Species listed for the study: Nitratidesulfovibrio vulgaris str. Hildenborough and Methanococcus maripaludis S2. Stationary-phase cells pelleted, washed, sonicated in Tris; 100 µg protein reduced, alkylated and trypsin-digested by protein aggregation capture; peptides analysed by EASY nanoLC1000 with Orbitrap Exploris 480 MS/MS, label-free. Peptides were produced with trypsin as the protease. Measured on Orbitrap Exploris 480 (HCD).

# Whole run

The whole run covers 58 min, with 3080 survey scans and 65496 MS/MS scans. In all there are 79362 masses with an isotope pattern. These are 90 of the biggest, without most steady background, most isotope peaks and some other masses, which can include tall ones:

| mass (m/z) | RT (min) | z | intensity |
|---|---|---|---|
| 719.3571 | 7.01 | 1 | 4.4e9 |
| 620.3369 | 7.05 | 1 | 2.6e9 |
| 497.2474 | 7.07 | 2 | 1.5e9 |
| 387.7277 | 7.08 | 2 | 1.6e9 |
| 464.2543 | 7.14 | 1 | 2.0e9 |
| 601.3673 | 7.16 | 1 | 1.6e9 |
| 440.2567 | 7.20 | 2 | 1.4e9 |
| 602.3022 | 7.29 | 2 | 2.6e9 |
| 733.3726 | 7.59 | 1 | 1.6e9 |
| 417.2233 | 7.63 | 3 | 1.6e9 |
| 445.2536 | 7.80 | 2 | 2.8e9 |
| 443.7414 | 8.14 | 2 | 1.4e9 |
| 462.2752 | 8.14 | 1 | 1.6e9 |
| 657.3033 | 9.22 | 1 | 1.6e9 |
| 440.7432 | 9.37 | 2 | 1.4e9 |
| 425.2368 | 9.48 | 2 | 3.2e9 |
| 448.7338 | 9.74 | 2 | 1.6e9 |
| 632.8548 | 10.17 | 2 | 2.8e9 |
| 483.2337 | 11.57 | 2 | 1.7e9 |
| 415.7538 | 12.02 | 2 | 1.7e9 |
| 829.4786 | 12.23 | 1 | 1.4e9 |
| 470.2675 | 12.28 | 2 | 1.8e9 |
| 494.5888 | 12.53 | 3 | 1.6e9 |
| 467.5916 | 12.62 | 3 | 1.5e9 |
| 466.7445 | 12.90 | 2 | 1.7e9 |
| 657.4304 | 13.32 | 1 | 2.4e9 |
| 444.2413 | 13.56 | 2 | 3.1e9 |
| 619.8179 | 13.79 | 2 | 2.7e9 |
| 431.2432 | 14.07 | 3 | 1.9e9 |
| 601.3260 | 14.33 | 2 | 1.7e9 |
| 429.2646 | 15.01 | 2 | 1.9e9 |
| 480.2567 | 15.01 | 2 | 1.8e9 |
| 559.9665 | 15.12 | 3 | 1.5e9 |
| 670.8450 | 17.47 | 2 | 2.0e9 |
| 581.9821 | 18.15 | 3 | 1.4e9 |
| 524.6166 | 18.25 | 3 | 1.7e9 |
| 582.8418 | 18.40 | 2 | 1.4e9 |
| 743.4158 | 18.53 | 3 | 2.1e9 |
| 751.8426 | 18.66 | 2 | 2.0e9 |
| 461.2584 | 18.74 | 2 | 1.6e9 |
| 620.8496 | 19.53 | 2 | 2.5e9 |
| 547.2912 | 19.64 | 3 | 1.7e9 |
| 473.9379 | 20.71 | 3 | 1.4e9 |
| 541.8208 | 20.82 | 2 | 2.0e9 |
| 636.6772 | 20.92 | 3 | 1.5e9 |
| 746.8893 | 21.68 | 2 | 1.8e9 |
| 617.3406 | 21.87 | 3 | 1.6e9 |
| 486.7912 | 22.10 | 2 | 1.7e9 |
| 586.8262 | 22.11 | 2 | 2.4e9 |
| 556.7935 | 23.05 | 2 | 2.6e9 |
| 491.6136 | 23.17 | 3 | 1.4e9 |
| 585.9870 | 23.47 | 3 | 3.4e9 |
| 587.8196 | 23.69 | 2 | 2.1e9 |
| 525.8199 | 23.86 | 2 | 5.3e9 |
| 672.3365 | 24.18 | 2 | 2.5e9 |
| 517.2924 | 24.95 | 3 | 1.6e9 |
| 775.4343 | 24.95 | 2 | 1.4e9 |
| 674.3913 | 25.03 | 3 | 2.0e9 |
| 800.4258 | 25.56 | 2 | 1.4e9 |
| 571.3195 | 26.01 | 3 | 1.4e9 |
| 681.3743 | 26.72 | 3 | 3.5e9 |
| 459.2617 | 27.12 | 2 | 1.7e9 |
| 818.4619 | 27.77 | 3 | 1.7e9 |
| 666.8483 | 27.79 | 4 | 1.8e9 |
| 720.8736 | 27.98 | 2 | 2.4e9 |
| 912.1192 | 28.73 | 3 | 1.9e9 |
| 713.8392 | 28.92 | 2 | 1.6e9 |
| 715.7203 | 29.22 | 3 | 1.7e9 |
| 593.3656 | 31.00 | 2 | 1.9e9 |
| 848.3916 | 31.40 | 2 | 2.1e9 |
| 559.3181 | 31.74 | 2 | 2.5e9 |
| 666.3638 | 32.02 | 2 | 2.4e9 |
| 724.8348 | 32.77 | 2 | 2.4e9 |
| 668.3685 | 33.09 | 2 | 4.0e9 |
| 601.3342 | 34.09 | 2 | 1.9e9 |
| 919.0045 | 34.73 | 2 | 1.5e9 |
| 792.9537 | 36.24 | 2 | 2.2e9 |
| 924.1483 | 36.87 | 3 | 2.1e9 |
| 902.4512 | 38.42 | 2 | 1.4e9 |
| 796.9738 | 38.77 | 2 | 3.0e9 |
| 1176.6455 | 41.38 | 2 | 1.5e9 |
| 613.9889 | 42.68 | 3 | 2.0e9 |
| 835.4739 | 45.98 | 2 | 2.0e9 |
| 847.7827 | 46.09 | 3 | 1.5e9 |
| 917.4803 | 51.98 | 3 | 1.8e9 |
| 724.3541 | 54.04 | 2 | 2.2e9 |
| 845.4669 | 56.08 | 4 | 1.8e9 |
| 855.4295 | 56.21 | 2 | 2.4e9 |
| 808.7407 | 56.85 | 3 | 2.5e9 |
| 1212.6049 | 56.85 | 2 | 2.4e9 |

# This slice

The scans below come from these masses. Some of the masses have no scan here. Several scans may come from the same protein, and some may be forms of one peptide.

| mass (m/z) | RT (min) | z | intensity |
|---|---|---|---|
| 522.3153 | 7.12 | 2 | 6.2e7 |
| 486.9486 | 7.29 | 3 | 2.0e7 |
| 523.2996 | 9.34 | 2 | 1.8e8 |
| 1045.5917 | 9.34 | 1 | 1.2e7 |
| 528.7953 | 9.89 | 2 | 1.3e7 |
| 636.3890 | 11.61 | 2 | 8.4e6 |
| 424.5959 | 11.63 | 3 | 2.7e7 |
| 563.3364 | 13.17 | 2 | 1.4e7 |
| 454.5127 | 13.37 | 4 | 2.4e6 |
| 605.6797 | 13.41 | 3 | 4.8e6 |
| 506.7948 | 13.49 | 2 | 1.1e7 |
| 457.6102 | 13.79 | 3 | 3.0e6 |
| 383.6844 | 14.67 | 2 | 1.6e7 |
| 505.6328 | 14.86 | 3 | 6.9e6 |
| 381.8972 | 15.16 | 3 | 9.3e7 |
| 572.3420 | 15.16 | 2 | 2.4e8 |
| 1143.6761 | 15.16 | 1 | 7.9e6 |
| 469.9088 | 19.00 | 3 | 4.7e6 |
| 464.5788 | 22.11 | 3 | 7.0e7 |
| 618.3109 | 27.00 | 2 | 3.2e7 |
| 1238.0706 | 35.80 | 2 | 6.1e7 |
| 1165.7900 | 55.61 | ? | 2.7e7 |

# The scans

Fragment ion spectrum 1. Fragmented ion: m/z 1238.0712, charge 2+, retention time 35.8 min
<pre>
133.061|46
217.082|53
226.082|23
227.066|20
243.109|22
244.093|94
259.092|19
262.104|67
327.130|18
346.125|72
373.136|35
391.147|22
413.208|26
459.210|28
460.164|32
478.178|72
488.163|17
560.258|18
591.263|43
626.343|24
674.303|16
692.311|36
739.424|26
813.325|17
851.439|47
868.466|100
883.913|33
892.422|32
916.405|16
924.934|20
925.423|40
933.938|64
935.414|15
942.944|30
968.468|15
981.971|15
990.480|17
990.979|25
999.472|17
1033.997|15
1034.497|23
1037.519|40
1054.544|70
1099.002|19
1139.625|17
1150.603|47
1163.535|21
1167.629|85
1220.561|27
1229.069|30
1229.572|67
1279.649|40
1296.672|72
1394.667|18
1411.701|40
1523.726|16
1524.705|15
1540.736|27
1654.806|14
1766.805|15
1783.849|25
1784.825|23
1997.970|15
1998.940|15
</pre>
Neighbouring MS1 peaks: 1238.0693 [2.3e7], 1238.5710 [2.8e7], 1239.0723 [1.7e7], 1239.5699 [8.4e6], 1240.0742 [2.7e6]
Peak annotations: [(868.466, "b8"), (244.093, "y2-H2O"), (1167.629, "b10"), (346.125, "int SEE"), (1296.672, "b11"), (478.178, "y4"), (1054.544, "b9"), (262.104, "y2"), (1229.572, "precursor-H2O 2+ isotope"), (933.938, "b16-H2O 2+"), (217.082, "int SE"), (1150.603, "b10-NH3"), (851.439, "b8-NH3"), (133.061, "y1"), (591.263, "y5"), (1279.649, "b11-NH3"), (1411.701, "b12"), (1037.519, "b9-NH3"), (692.311, "y6"), (373.136, "y3-H2O"), (883.913, "b15-NH3 2+"), (460.164, "y4-H2O"), (892.422, "b15 2+"), (942.944, "b16 2+"), (1229.069, "precursor-H2O 2+"), (459.210, "int LSEE"), (1540.736, "b13"), (739.424, "b7"), (990.979, "b17-NH3 2+"), (626.343, "b6"), (1034.497, "b18-H2O 2+ isotope"), (226.082, "b2-NH3"), (391.147, "y3"), (243.109, "b2"), (1163.535, "b20-NH3 2+"), (259.092, "int EE"), (1099.002, "b19-NH3 2+"), (1394.667, "b12-NH3"), (488.163, "int EDEN"), (990.480, "b17-H2O 2+"), (1523.726, "b13-NH3"), (674.303, "y6-H2O"), (1997.970, "b17"), (1033.997, "b18-H2O 2+"), (1766.805, "b15-NH3")]
Sequence: QNGLGRLEWLEDENETLSEEN
Conf.: 99%
From: DNA-directed RNA polymerase subunit Rpo7 (rpo7, Q6M032)

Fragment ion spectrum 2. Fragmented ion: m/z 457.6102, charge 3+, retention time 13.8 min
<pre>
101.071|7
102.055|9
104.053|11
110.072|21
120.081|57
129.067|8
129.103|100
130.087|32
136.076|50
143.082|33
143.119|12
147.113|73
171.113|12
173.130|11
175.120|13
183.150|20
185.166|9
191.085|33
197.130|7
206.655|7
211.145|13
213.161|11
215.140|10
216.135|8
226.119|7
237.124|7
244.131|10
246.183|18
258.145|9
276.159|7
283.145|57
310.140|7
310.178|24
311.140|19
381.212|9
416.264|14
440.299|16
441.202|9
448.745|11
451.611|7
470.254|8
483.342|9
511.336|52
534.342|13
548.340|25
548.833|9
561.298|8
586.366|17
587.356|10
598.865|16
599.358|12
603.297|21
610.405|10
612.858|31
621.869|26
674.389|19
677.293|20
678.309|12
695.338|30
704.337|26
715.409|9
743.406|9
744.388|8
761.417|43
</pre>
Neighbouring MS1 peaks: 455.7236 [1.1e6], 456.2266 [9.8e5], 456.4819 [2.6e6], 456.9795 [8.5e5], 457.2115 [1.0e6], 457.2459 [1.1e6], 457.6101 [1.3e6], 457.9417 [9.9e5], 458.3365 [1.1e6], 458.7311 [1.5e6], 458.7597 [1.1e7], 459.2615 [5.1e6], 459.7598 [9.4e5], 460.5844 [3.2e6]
Peak annotations: [(129.103, "y1-H2O"), (147.113, "y1"), (511.336, "b5"), (761.417, "y6"), (130.087, "y1-NH3"), (612.858, "b11 2+"), (548.340, "b10 2+"), (674.389, "y5"), (440.299, "b4"), (610.405, "b6"), (258.145, "y2-H2O"), (381.212, "y6 2+"), (743.406, "y6-H2O"), (483.342, "a5"), (102.055, "E immonium"), (744.388, "y6-NH3"), (561.298, "y4"), (276.159, "y2")]
Sequence: ARIVAVSLREEK
Conf.: 99%
From: DNA-directed RNA polymerase subunit Rpo7 (rpo7, Q6M032)

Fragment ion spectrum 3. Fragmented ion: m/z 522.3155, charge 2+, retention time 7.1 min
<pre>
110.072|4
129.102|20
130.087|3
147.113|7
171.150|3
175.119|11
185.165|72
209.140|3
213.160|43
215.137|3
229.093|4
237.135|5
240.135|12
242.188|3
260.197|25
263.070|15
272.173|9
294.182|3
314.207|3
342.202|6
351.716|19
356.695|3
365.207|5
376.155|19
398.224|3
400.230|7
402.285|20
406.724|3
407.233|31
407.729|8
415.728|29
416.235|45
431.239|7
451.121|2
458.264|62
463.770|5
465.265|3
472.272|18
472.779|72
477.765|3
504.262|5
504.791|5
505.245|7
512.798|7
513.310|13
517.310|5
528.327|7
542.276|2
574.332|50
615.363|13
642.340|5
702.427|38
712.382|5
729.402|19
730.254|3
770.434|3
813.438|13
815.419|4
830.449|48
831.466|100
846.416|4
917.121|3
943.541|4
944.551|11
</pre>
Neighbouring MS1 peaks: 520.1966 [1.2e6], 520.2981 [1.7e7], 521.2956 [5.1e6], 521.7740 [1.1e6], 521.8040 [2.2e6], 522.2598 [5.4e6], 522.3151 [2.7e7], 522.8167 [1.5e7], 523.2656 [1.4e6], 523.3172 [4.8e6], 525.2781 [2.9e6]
Peak annotations: [(831.466, "y7"), (472.779, "y8 2+"), (185.165, "a2"), (574.332, "y5"), (416.235, "y7 2+"), (213.160, "b2"), (702.427, "y6"), (407.233, "y7-H2O 2+"), (402.285, "y3"), (351.716, "y6 2+"), (513.310, "precursor-H2O 2+"), (175.119, "y1"), (944.551, "y8"), (407.729, "y7-NH3 2+"), (342.202, "b3"), (463.770, "y8-H2O 2+"), (642.340, "b6"), (517.310, "y4"), (314.207, "a3"), (770.434, "b7")]
Sequence: VLEKGDKVR
Conf.: 99%
From: DNA-directed RNA polymerase subunit Rpo7 (rpo7, Q6M032)
Looks chimeric with: VLTNSKQPR, charge 2, m/z 521.81; its peaks: y2 272.173, y3 400.230, y4 528.327, y6 729.402, y7 830.449

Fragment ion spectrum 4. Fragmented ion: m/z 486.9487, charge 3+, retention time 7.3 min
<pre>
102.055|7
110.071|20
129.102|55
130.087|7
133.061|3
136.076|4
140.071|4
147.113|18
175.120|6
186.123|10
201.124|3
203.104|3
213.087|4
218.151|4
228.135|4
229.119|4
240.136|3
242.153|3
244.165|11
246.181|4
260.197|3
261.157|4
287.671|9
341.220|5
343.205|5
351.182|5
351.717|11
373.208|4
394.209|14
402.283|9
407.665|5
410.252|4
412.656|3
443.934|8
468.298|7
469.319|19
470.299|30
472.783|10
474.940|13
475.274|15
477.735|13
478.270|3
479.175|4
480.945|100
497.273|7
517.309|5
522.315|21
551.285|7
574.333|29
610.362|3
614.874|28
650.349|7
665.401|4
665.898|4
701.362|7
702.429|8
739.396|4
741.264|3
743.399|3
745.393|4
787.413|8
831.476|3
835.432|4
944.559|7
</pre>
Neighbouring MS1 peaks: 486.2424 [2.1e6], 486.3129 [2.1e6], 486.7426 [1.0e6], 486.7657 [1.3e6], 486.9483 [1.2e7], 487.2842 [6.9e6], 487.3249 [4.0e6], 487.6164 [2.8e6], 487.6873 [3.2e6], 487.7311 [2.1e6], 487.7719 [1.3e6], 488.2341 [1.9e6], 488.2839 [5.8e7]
Compared with scan 3, the neutral mass is about 415.21 Da heavier. Recurring here: scan 3's y3, y4, y5, y6, y6 2+, y7, y8 and y8 2+.
Peak annotations: [(480.945, "precursor-H2O 3+"), (470.299, "int KVLE"), (574.333, "y5"), (614.874, "y11 2+"), (522.315, "y9 2+"), (351.717, "y6 2+"), (472.783, "y8 2+"), (186.123, "int GK"), (287.671, "y5 2+"), (402.283, "y3"), (702.429, "y6"), (443.934, "y12 3+"), (497.273, "b5-H2O"), (944.559, "y8"), (102.055, "a1"), (175.120, "y1"), (517.309, "y4"), (343.205, "y6-NH3 2+"), (665.898, "y12 2+ isotope"), (665.401, "y12 2+"), (739.396, "b7-H2O"), (410.252, "y11 3+"), (213.087, "b2-H2O"), (831.476, "y7"), (203.104, "a2"), (610.362, "b6-H2O")]
Sequence: ETGKVLEKGDKVR
Conf.: 99%
From: DNA-directed RNA polymerase subunit Rpo7 (rpo7, Q6M032)

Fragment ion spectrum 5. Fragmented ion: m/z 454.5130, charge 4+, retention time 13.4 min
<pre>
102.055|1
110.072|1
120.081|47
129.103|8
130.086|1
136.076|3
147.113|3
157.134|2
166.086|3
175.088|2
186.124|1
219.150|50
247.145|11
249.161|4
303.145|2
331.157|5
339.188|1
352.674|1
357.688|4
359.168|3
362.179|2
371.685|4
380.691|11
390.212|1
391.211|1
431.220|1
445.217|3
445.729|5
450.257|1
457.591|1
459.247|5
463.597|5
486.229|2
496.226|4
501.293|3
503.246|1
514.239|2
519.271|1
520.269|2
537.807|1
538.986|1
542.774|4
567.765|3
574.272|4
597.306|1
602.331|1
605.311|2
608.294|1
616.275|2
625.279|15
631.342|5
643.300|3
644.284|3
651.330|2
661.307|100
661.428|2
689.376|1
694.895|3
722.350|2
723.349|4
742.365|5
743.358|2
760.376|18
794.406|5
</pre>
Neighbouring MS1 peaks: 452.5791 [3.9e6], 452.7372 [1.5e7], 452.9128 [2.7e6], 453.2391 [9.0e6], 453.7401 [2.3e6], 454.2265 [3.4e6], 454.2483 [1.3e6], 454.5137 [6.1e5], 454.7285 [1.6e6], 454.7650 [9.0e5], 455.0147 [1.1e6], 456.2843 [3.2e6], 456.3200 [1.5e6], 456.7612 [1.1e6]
Peak annotations: [(129.103, "y1-H2O"), (463.597, "y13 3+"), (501.293, "y14 3+"), (694.895, "y13 2+"), (147.113, "y1"), (602.331, "y11 2+"), (538.986, "y15 3+"), (689.376, "y6"), (130.086, "y1-NH3"), (537.807, "y10 2+"), (102.055, "a1"), (450.257, "precursor-NH3 4+")]
Sequence: EAIIGKETGKVLEKGDK
Conf.: 90%
From: DNA-directed RNA polymerase subunit Rpo7 (rpo7, Q6M032)

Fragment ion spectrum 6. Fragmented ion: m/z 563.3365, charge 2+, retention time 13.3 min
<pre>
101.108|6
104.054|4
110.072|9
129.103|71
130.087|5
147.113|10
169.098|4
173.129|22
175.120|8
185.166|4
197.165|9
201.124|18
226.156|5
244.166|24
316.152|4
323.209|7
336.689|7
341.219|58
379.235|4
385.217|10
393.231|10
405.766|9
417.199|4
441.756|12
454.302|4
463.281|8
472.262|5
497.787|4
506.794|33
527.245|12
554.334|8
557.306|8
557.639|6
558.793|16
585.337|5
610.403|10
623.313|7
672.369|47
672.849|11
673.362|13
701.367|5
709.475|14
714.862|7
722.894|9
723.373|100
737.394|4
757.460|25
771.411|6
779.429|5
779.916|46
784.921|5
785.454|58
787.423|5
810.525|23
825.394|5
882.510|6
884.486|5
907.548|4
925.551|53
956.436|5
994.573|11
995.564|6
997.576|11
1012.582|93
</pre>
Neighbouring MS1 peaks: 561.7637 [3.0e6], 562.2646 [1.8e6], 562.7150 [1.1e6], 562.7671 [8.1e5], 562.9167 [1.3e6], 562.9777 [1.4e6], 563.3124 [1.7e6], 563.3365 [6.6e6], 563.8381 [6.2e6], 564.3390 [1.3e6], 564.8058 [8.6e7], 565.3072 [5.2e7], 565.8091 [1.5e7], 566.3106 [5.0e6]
Peak annotations: [(1012.582, "y9"), (129.103, "y1-H2O"), (785.454, "b7"), (341.219, "y3"), (925.551, "y8"), (672.369, "b6"), (506.794, "y9 2+"), (757.460, "a7"), (244.166, "y2"), (810.525, "y7"), (173.129, "a2"), (201.124, "b2"), (709.475, "y6"), (441.756, "b8 2+"), (994.573, "y9-H2O"), (393.231, "b7 2+"), (610.403, "y5"), (147.113, "y1"), (405.766, "y7 2+"), (463.281, "y8 2+"), (554.334, "precursor-H2O 2+"), (323.209, "y3-H2O"), (336.689, "b6 2+"), (995.564, "y9-NH3"), (882.510, "b8"), (101.108, "K immonium"), (226.156, "y2-H2O"), (130.087, "y1-NH3"), (454.302, "y4"), (907.548, "y8-H2O"), (497.787, "y9-H2O 2+"), (417.199, "b4"), (316.152, "b3")]
Sequence: ISDTVRIPPK
Conf.: 99%
From: DNA-directed RNA polymerase subunit Rpo7 (rpo7, Q6M032)

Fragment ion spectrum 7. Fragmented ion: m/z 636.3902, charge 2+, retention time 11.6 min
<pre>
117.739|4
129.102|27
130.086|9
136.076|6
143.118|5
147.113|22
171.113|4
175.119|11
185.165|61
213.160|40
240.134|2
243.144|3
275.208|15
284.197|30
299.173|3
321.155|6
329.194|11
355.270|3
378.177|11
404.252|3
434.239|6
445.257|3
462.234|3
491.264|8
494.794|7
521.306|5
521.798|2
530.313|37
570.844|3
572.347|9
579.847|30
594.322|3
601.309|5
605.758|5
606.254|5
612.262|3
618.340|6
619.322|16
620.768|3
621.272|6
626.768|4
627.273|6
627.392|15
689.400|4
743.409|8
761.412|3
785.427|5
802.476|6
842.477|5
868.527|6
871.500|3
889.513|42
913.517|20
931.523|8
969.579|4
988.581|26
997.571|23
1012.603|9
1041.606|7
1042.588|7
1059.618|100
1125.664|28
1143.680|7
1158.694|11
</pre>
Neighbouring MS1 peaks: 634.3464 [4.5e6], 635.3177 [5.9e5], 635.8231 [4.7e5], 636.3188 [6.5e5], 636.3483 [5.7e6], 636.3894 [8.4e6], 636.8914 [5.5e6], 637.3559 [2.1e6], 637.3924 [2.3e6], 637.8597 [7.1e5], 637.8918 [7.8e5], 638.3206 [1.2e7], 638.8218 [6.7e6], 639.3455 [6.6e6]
Peak annotations: [(1059.618, "y9"), (185.165, "a2"), (889.513, "y7"), (213.160, "b2"), (530.313, "y9 2+"), (284.197, "b3"), (579.847, "y10 2+"), (1125.664, "b10"), (129.102, "y1-H2O"), (988.581, "y8"), (997.571, "b9"), (147.113, "y1"), (275.208, "y2"), (1158.694, "y10"), (130.086, "y1-NH3"), (494.794, "y8 2+"), (1041.606, "y9-H2O"), (1042.588, "y9-NH3"), (802.476, "y6"), (868.527, "b8"), (521.306, "y9-H2O 2+"), (143.118, "int VA-CO"), (969.579, "a9"), (171.113, "int VA"), (689.400, "y5"), (871.500, "y7-H2O"), (570.844, "y10-H2O 2+"), (404.252, "y3"), (445.257, "y7 2+"), (521.798, "y9-NH3 2+")]
Sequence: IVAVSLREEKK
Conf.: 99%
From: DNA-directed RNA polymerase subunit Rpo7 (rpo7, Q6M032)

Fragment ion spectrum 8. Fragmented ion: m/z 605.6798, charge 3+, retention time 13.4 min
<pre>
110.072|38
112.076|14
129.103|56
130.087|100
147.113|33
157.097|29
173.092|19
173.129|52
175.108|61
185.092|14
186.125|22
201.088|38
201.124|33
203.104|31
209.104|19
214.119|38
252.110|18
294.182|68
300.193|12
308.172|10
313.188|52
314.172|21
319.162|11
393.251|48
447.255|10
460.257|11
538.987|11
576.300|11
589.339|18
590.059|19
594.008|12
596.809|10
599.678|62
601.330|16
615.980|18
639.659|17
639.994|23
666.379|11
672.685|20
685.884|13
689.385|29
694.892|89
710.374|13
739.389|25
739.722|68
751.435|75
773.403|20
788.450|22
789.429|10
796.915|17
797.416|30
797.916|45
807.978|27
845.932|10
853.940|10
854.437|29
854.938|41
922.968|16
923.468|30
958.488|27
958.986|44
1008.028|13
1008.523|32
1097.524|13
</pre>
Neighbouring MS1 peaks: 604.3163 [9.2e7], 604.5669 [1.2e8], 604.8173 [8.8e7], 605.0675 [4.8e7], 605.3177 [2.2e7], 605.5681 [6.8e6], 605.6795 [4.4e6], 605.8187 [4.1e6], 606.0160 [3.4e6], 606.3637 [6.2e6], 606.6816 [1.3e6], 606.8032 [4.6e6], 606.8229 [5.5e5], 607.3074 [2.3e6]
Same neutral mass as scan 5, at another charge and at about the same time. Recurring here: that scan's y1, y6, y13 2+ and y15 3+.
Peak annotations: [(130.087, "y1-NH3"), (694.892, "y13 2+"), (751.435, "y14 2+"), (599.678, "precursor-H2O 3+"), (129.103, "y1-H2O"), (201.088, "b2"), (147.113, "y1"), (689.385, "y6"), (807.978, "y15 2+"), (788.450, "y7"), (314.172, "b3"), (173.092, "a2"), (685.884, "y13-H2O 2+"), (666.379, "y12 2+"), (538.987, "y15 3+"), (576.300, "y5"), (319.162, "y3"), (447.255, "y4")]
Sequence: EAIIGKETGKVLEKGDK
Conf.: 99%
From: DNA-directed RNA polymerase subunit Rpo7 (rpo7, Q6M032)

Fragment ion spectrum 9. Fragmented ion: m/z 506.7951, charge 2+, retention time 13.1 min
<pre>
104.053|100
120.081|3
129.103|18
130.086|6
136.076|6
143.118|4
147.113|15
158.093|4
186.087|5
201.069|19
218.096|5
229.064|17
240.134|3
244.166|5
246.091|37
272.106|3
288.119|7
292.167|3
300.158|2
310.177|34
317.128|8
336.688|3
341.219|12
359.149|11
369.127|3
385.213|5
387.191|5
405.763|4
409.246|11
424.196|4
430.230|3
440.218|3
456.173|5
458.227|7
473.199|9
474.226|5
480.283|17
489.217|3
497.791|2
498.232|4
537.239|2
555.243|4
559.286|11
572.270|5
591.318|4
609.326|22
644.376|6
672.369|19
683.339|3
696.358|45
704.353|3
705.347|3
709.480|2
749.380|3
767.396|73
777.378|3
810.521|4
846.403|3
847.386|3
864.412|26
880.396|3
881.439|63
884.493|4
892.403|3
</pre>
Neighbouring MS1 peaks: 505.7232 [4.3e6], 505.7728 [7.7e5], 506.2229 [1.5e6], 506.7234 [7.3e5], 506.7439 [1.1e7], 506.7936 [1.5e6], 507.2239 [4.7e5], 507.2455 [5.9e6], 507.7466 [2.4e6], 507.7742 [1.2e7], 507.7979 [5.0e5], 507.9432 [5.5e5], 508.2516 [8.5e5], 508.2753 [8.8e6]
Against scan 6, the neutral mass is about 113.08 Da lighter. Recurring here: scan 6's y1, y2, y3, y6, y7 and y7 2+. Moved by the same mass, divided by the ion's charge: scan 6's b6 to 559.286 (b5 here), b7 to 672.369 (b6 here), b7 2+ to 336.688 (b6 2+ here), b8 2+ to 385.213 (b7 2+ here).
Peak annotations: [(672.369, "b6"), (129.103, "y1-H2O"), (147.113, "y1"), (341.219, "y3"), (559.286, "b5"), (130.086, "y1-NH3"), (644.376, "a6"), (244.166, "y2"), (385.213, "b7 2+"), (810.521, "y7"), (405.763, "y7 2+"), (336.688, "b6 2+"), (709.480, "y6"), (497.791, "precursor-H2O 2+")]
Sequence: SDTVRIPPK
Conf.: 80%
From: DNA-directed RNA polymerase subunit Rpo7 (rpo7, Q6M032), if the peptide is right

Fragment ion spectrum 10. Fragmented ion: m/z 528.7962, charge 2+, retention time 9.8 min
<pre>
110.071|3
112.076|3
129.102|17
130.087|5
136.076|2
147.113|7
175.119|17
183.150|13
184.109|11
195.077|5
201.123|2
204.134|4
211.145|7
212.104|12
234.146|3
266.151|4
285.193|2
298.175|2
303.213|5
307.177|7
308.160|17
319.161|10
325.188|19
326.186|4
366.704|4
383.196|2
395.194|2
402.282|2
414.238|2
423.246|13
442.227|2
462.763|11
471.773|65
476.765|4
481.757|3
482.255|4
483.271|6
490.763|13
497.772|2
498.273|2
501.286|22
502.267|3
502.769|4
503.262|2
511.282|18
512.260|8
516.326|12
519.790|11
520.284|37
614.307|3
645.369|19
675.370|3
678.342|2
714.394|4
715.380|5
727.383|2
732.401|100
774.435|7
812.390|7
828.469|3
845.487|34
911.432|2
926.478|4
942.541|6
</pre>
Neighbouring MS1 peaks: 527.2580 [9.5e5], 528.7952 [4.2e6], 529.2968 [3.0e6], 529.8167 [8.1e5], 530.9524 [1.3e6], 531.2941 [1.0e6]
Peak annotations: [(732.401, "y6"), (471.773, "y8 2+"), (520.284, "precursor-NH3 2+"), (845.487, "y7"), (325.188, "b3"), (645.369, "y5"), (175.119, "y1"), (308.160, "b3-NH3"), (183.150, "int PL-CO"), (423.246, "y7 2+"), (212.104, "b2"), (516.326, "y4"), (184.109, "a2"), (462.763, "y8-H2O 2+"), (519.790, "precursor-H2O 2+"), (307.177, "b3-H2O"), (211.145, "int PL"), (942.541, "y8"), (195.077, "b2-NH3"), (715.380, "y6-NH3"), (303.213, "y2"), (714.394, "y6-H2O"), (366.704, "y6 2+"), (395.194, "b4-NH3"), (402.282, "y3"), (298.175, "int PLS"), (414.238, "y7-H2O 2+"), (201.123, "int LS")]
Sequence: NPLSENVKR
Conf.: 99%
From: DNA-directed RNA polymerase subunit Rpo7 (rpo7, Q6M032)

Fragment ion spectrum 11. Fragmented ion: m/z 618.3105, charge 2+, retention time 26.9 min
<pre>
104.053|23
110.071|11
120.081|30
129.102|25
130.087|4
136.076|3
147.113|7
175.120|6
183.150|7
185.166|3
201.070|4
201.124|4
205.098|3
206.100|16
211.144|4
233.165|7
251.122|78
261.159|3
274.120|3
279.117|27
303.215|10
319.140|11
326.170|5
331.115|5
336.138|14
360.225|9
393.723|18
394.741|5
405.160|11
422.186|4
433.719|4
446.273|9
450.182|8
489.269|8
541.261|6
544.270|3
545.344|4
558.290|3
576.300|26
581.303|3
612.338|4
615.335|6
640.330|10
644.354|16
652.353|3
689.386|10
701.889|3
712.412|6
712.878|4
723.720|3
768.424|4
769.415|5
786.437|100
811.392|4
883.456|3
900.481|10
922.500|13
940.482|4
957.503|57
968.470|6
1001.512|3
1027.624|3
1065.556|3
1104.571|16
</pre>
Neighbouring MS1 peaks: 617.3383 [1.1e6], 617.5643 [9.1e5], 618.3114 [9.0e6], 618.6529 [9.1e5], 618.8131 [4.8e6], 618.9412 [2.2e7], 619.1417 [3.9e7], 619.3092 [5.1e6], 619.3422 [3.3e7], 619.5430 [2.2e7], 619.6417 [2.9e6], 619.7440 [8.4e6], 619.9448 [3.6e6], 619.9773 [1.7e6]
Peak annotations: [(786.437, "y7"), (251.122, "a2"), (957.503, "y9"), (120.081, "F immonium"), (279.117, "b2"), (576.300, "y5"), (129.102, "y1-H2O"), (104.053, "M immonium"), (393.723, "y7 2+"), (1104.571, "y10"), (336.138, "b3"), (319.140, "int FGN"), (689.386, "y6"), (900.481, "y8"), (640.330, "int PLSENV"), (360.225, "y3"), (489.269, "y4"), (450.182, "b4"), (183.150, "int PL-CO"), (147.113, "y1"), (541.261, "int PLSEN"), (769.415, "y7-NH3"), (422.186, "a4"), (211.144, "int PL"), (940.482, "y9-NH3"), (130.087, "y1-NH3"), (768.424, "y7-H2O"), (201.124, "int LS"), (558.290, "y5-H2O"), (205.098, "int FG"), (883.456, "y8-NH3")]
Sequence: MFGNPLSENVK
Conf.: 99%
From: DNA-directed RNA polymerase subunit Rpo7 (rpo7, Q6M032)

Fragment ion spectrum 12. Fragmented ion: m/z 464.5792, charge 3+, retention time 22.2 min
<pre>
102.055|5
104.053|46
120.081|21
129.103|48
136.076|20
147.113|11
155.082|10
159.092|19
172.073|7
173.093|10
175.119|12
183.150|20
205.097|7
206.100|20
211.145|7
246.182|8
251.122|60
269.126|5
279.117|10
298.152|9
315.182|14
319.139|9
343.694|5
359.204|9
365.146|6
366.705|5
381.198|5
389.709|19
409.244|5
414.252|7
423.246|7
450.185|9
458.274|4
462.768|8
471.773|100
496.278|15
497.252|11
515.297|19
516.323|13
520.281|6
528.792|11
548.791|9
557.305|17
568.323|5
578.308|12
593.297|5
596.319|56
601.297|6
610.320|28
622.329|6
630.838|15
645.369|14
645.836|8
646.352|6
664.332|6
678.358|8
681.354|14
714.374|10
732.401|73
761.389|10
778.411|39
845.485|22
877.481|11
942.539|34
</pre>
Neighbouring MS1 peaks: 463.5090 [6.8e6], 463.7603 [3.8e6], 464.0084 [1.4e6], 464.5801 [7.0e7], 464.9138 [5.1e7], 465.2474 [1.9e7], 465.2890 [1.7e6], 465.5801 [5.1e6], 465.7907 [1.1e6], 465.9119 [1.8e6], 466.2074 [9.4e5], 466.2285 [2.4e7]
Against scan 11, the neutral mass is about 156.11 Da heavier. The peaks in common include that scan's b2 and b4. Shifted by that mass: scan 11's y3 to 516.323 (y4 here), y4 to 645.369 (y5 here), y5 to 732.401 (y6 here), y6 to 845.485 (y7 here), y7 to 942.539 (y8 here).
Peak annotations: [(471.773, "y8 2+"), (732.401, "y6"), (251.122, "a2"), (104.053, "M immonium"), (942.539, "y8"), (845.485, "y7"), (120.081, "F immonium"), (183.150, "int PL-CO"), (557.305, "y10 2+"), (630.838, "y11 2+"), (645.369, "y5"), (516.323, "y4"), (175.119, "y1"), (528.792, "y9 2+"), (279.117, "b2"), (319.139, "int FGN"), (450.185, "b4"), (548.791, "y10-NH3 2+"), (462.768, "y8-H2O 2+"), (423.246, "y7 2+"), (172.073, "int GN"), (205.097, "int FG"), (211.145, "int PL"), (520.281, "y9-NH3 2+"), (622.329, "y11-NH3 2+"), (102.055, "E immonium"), (366.705, "y6 2+"), (269.126, "int GNP")]
Sequence: MFGNPLSENVKR
Conf.: 99%
From: DNA-directed RNA polymerase subunit Rpo7 (rpo7, Q6M032)
Looks chimeric with: EAWKVPANSYVK, charge 3, m/z 464.58; its peaks: y1 147.113, y2 246.182, y3 409.244, y4 496.278, y5 610.320, y6 681.354, y7 778.411, y8 877.481

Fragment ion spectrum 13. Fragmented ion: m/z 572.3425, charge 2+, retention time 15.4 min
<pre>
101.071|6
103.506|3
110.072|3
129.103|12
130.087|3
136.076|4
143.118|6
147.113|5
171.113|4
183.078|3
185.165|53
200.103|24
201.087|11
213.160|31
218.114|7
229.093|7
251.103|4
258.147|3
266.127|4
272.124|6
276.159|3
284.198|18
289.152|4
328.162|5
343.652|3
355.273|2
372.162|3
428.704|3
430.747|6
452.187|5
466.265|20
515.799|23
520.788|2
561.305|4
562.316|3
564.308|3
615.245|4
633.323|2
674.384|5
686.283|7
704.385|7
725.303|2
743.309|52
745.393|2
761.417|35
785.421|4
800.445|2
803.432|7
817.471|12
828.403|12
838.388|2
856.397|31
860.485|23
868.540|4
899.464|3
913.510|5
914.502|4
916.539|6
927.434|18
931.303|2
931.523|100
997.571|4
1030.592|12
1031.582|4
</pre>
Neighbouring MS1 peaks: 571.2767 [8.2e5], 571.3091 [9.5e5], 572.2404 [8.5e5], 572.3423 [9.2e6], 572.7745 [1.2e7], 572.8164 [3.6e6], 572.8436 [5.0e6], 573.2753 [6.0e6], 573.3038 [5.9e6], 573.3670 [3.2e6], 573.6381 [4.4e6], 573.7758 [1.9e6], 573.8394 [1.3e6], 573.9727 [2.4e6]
Relative to scan 7, the neutral mass is about 128.10 Da lighter. The peaks in common include scan 7's b2, b3, b9 and y1. Moved by the same mass: that scan's y3 to 276.159 (y2 here), y5 to 561.305 (y4 here), y6 to 674.384 (y5 here), y7 to 761.417 (y6 here), y8 to 860.485 (y7 here).
Peak annotations: [(931.523, "y8"), (185.165, "a2"), (761.417, "y6"), (213.160, "b2"), (860.485, "y7"), (515.799, "y9 2+"), (466.265, "y8 2+"), (284.198, "b3"), (129.103, "y1-H2O"), (1030.592, "y9"), (143.118, "int VA-CO"), (430.747, "y7 2+"), (674.384, "y5"), (147.113, "y1"), (913.510, "y8-H2O"), (997.571, "b9"), (171.113, "int VA"), (914.502, "y8-NH3"), (561.305, "y4"), (276.159, "y2"), (258.147, "y2-H2O"), (130.087, "y1-NH3")]
Sequence: IVAVSLREEK
Conf.: 99%
From: DNA-directed RNA polymerase subunit Rpo7 (rpo7, Q6M032)
Looks chimeric with: NNVINTWRK, charge 2, m/z 572.82; its peaks: b2 229.093, b3 328.162, y5 704.385, y6 817.471, y7 916.539

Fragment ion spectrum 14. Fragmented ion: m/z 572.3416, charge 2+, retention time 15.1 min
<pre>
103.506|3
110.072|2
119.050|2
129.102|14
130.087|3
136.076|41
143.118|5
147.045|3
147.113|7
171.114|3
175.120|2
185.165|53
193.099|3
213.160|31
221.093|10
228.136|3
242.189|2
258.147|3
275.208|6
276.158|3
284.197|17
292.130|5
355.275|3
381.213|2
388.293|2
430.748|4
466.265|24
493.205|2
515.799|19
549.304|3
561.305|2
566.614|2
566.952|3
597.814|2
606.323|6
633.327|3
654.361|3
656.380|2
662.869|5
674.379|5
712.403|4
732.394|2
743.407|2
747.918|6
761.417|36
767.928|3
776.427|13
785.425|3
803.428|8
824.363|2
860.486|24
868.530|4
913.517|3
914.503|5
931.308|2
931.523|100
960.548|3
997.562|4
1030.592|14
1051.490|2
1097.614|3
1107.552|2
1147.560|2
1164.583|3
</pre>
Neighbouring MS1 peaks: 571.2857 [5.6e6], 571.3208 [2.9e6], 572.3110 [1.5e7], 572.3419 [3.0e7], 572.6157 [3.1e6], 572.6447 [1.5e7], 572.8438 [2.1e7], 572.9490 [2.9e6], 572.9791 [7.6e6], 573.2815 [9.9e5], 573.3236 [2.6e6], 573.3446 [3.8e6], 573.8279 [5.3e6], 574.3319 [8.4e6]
Same precursor as scan 13 and at about the same time. Recurring here: scan 13's y5, y6, y7, y7 2+, y8, y8 2+, y9 and y9 2+.
Peak annotations: [(931.523, "y8"), (185.165, "a2"), (761.417, "y6"), (213.160, "b2"), (466.265, "y8 2+"), (860.486, "y7"), (515.799, "y9 2+"), (284.197, "b3"), (129.102, "y1-H2O"), (1030.592, "y9"), (147.113, "y1"), (674.379, "y5"), (914.503, "y8-NH3"), (143.118, "int VA-CO"), (430.748, "y7 2+"), (868.530, "b8"), (997.562, "b9"), (276.158, "y2"), (171.114, "int VA"), (913.517, "y8-H2O"), (258.147, "y2-H2O"), (130.087, "y1-NH3"), (743.407, "y6-H2O"), (561.305, "y4"), (656.380, "y5-H2O"), (381.213, "y6 2+")]
Sequence: IVAVSLREEK
Conf.: 99%
From: DNA-directed RNA polymerase subunit Rpo7 (rpo7, Q6M032)

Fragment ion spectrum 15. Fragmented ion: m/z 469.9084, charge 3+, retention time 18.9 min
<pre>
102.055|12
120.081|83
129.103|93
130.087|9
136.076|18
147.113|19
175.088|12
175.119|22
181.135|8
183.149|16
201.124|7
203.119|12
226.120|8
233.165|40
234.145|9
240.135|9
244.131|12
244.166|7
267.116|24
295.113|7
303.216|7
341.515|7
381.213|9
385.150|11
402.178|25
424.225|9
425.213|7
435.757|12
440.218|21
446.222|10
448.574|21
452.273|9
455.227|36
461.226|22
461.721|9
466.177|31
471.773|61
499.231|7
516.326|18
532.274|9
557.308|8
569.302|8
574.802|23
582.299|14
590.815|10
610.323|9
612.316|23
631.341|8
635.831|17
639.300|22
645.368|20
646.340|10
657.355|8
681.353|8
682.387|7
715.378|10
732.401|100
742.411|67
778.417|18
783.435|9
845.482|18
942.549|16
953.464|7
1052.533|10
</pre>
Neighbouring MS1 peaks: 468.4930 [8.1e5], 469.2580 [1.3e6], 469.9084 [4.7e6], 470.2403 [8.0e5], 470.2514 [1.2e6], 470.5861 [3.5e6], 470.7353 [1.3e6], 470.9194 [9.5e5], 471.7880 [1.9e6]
Against scan 12, the neutral mass is about 15.99 Da heavier. The peaks in common include scan 12's y1, y4, y5, y6, y7, y8, y8 2+ and y10 2+. Shifted by that mass: that scan's b2 to 295.113, b4 to 466.177.
Peak annotations: [(732.401, "y6"), (120.081, "F immonium"), (471.773, "y8 2+"), (466.177, "b4"), (402.178, "b4-CH4SO"), (267.116, "a2"), (612.316, "b6-CH4SO"), (175.119, "y1"), (448.574, "precursor-CH4SO 3+"), (645.368, "y5"), (845.482, "y7"), (516.326, "y4"), (942.549, "y8"), (102.055, "E immonium"), (715.378, "y6-NH3"), (557.308, "y10 2+"), (295.113, "b2"), (499.231, "b5-CH4SO"), (303.216, "y2")]
Sequence: M[Oxidation]FGNPLSENVKR
Conf.: 99%
From: DNA-directed RNA polymerase subunit Rpo7 (rpo7, Q6M032)

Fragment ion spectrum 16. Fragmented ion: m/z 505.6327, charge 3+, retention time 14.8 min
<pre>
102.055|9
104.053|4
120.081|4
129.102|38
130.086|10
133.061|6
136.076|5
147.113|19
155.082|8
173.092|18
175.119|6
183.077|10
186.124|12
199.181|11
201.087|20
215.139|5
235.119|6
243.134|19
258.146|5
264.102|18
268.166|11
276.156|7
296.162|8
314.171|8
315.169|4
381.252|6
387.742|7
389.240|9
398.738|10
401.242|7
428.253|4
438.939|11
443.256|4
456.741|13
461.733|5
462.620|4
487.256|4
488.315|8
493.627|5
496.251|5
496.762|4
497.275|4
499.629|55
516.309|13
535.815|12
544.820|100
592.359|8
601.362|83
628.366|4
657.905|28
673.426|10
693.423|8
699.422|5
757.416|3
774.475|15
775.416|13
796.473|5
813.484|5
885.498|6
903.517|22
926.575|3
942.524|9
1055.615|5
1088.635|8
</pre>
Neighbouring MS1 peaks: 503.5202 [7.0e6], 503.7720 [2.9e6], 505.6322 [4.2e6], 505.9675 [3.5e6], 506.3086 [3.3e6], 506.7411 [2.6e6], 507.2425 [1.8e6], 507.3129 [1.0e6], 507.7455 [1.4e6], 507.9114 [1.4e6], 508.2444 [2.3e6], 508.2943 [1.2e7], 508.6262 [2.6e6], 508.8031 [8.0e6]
Against scan 8, the neutral mass is about 300.14 Da lighter. Recurring here: scan 8's b2, b3 and y1. Moved by the same mass, divided by the ion's charge: scan 8's y5 to 276.156 (y2 here), y6 to 389.240 (y3 here), y12 2+ to 516.309 (y9 2+ here), y13 2+ to 544.820 (y10 2+ here), y14 2+ to 601.362 (y11 2+ here).
Peak annotations: [(544.820, "y10 2+"), (601.362, "y11 2+"), (499.629, "precursor-H2O 3+"), (129.102, "y1-H2O"), (657.905, "y12 2+"), (903.517, "y8"), (201.087, "b2"), (147.113, "y1"), (243.134, "int LE"), (173.092, "a2"), (774.475, "y7"), (516.309, "y9 2+"), (186.124, "int GK"), (535.815, "y10-H2O 2+"), (438.939, "y12 3+"), (130.086, "y1-NH3"), (673.426, "y6"), (183.077, "b2-H2O"), (102.055, "a1"), (389.240, "y3"), (296.162, "b3-H2O"), (592.359, "y11-H2O 2+"), (693.423, "y13 2+"), (314.171, "b3"), (1088.635, "y10"), (401.242, "y11 3+"), (387.742, "y7 2+"), (276.156, "y2"), (885.498, "y8-H2O"), (215.139, "int LE-CO"), (258.146, "y2-H2O"), (315.169, "int GKE"), (428.253, "int IGKE"), (443.256, "y8-H2O 2+"), (462.620, "y13 3+")]
Sequence: EAIIGKETGKVLEK
Conf.: 99%
From: DNA-directed RNA polymerase subunit Rpo7 (rpo7, Q6M032)

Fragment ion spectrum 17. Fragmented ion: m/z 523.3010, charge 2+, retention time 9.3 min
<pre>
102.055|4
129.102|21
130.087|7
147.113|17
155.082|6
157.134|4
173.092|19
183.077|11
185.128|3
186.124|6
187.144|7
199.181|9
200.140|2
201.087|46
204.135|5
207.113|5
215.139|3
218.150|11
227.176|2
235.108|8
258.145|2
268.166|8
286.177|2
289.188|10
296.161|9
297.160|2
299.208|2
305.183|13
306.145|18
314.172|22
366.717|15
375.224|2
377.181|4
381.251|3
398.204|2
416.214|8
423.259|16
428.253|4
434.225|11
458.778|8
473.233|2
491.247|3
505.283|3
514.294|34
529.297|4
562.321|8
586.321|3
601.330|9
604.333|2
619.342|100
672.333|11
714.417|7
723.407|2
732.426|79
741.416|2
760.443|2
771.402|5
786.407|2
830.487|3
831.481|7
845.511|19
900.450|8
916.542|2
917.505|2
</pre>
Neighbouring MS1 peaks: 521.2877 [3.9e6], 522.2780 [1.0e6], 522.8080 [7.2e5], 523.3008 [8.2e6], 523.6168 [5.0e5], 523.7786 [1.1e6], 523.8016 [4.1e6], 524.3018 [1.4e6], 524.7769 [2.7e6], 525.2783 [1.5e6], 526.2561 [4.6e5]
Compared with scan 16, the neutral mass is about 469.29 Da lighter. Recurring here: scan 16's b2, b3 and y1. Moved by the same mass, divided by the ion's charge: scan 16's y6 to 204.135 (y2 here), y7 to 305.183 (y3 here), y8 to 434.225 (y4 here), y10 to 619.342 (y6 here), y11 2+ to 366.717 (y7 2+ here).
Peak annotations: [(619.342, "y6"), (732.426, "y7"), (201.087, "b2"), (514.294, "precursor-H2O 2+"), (314.172, "b3"), (129.102, "y1-H2O"), (173.092, "a2"), (845.511, "y8"), (147.113, "y1"), (423.259, "y8 2+"), (366.717, "y7 2+"), (305.183, "y3"), (183.077, "b2-H2O"), (434.225, "y4"), (601.330, "y6-H2O"), (199.181, "int II-CO"), (296.161, "b3-H2O"), (416.214, "y4-H2O"), (562.321, "y5"), (458.778, "y9 2+"), (130.087, "y1-NH3"), (714.417, "y7-H2O"), (186.124, "y2-H2O"), (204.135, "y2"), (428.253, "int IGKE"), (102.055, "a1"), (157.134, "int AI-CO"), (185.128, "int AI"), (916.542, "y9"), (258.145, "int KE"), (227.176, "int II"), (723.407, "b7-H2O"), (741.416, "b7"), (286.177, "a3"), (299.208, "int IGK")]
Sequence: EAIIGKETGK
Conf.: 99%
From: DNA-directed RNA polymerase subunit Rpo7 (rpo7, Q6M032)

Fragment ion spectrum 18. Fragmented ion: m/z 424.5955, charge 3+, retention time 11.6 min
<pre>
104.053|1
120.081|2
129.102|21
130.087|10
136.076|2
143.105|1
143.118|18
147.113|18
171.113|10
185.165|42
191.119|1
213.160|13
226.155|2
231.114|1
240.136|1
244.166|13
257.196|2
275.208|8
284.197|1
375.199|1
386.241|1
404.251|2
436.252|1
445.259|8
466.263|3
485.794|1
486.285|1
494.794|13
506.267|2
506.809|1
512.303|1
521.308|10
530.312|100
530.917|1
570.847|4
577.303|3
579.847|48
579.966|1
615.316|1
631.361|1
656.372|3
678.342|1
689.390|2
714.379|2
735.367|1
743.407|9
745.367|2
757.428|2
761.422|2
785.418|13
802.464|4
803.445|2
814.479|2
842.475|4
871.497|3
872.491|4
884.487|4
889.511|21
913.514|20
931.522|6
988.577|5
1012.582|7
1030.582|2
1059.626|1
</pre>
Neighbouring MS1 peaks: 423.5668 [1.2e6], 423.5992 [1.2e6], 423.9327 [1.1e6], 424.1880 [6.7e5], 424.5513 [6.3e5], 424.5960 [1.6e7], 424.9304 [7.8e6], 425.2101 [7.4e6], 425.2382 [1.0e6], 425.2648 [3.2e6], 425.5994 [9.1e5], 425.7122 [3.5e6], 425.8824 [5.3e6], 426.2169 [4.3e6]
Same neutral mass as scan 7, at another charge and at about the same time. Recurring here: scan 7's y5, y7, y7 2+, y8, y8 2+, y9, y9 2+ and y10 2+.
Peak annotations: [(530.312, "y9 2+"), (579.847, "y10 2+"), (185.165, "a2"), (129.102, "y1-H2O"), (889.511, "y7"), (147.113, "y1"), (143.118, "int VA-CO"), (213.160, "b2"), (494.794, "y8 2+"), (521.308, "y9-H2O 2+"), (171.113, "int VA"), (130.087, "y1-NH3"), (445.259, "y7 2+"), (275.208, "y2"), (988.577, "y8"), (570.847, "y10-H2O 2+"), (872.491, "y7-NH3"), (871.497, "y7-H2O"), (689.390, "y5"), (404.251, "y3"), (257.196, "y2-H2O"), (486.285, "y8-NH3 2+"), (1059.626, "y9"), (386.241, "y3-H2O"), (284.197, "b3"), (436.252, "y7-H2O 2+")]
Sequence: IVAVSLREEKK
Conf.: 99%
From: DNA-directed RNA polymerase subunit Rpo7 (rpo7, Q6M032)

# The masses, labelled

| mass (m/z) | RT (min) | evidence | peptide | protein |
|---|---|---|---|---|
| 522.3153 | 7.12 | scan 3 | VLEKGDKVR | rpo7 |
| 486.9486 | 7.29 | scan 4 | ETGKVLEKGDKVR | rpo7 |
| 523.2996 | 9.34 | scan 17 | EAIIGKETGK | rpo7 |
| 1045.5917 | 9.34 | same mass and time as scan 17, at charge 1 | EAIIGKETGK | rpo7 |
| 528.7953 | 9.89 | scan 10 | NPLSENVKR | rpo7 |
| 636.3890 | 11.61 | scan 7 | IVAVSLREEKK | rpo7 |
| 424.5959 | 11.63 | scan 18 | IVAVSLREEKK | rpo7 |
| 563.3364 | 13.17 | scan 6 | ISDTVRIPPK | rpo7 |
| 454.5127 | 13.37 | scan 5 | EAIIGKETGKVLEKGDK | rpo7 |
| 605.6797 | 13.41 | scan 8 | EAIIGKETGKVLEKGDK | rpo7 |
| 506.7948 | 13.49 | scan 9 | SDTVRIPPK (uncertain) | rpo7, if the peptide is right |
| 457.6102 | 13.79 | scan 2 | ARIVAVSLREEK | rpo7 |
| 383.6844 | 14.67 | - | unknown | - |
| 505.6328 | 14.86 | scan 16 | EAIIGKETGKVLEK | rpo7 |
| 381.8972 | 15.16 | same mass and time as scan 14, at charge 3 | IVAVSLREEK | rpo7 |
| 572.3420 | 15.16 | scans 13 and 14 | IVAVSLREEK | rpo7 |
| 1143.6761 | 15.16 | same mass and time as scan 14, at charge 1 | IVAVSLREEK | rpo7 |
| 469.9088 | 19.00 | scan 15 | M[Oxidation]FGNPLSENVKR | rpo7 |
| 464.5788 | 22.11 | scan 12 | MFGNPLSENVKR | rpo7 |
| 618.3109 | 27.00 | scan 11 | MFGNPLSENVK | rpo7 |
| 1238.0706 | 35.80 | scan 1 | QNGLGRLEWLEDENETLSEEN | rpo7 |
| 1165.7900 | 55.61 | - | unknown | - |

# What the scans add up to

- Scans 1, 2, 3, 4, 5, 6, 7, 8, 10, 11, 12, 13, 14, 15, 16, 17 and 18: 13 peptides of DNA-directed RNA polymerase subunit Rpo7 (rpo7, Q6M032). These scans cover residues 7-28, 125-156 and 167-187 of its 187 residues. Scan 9 may belong here too.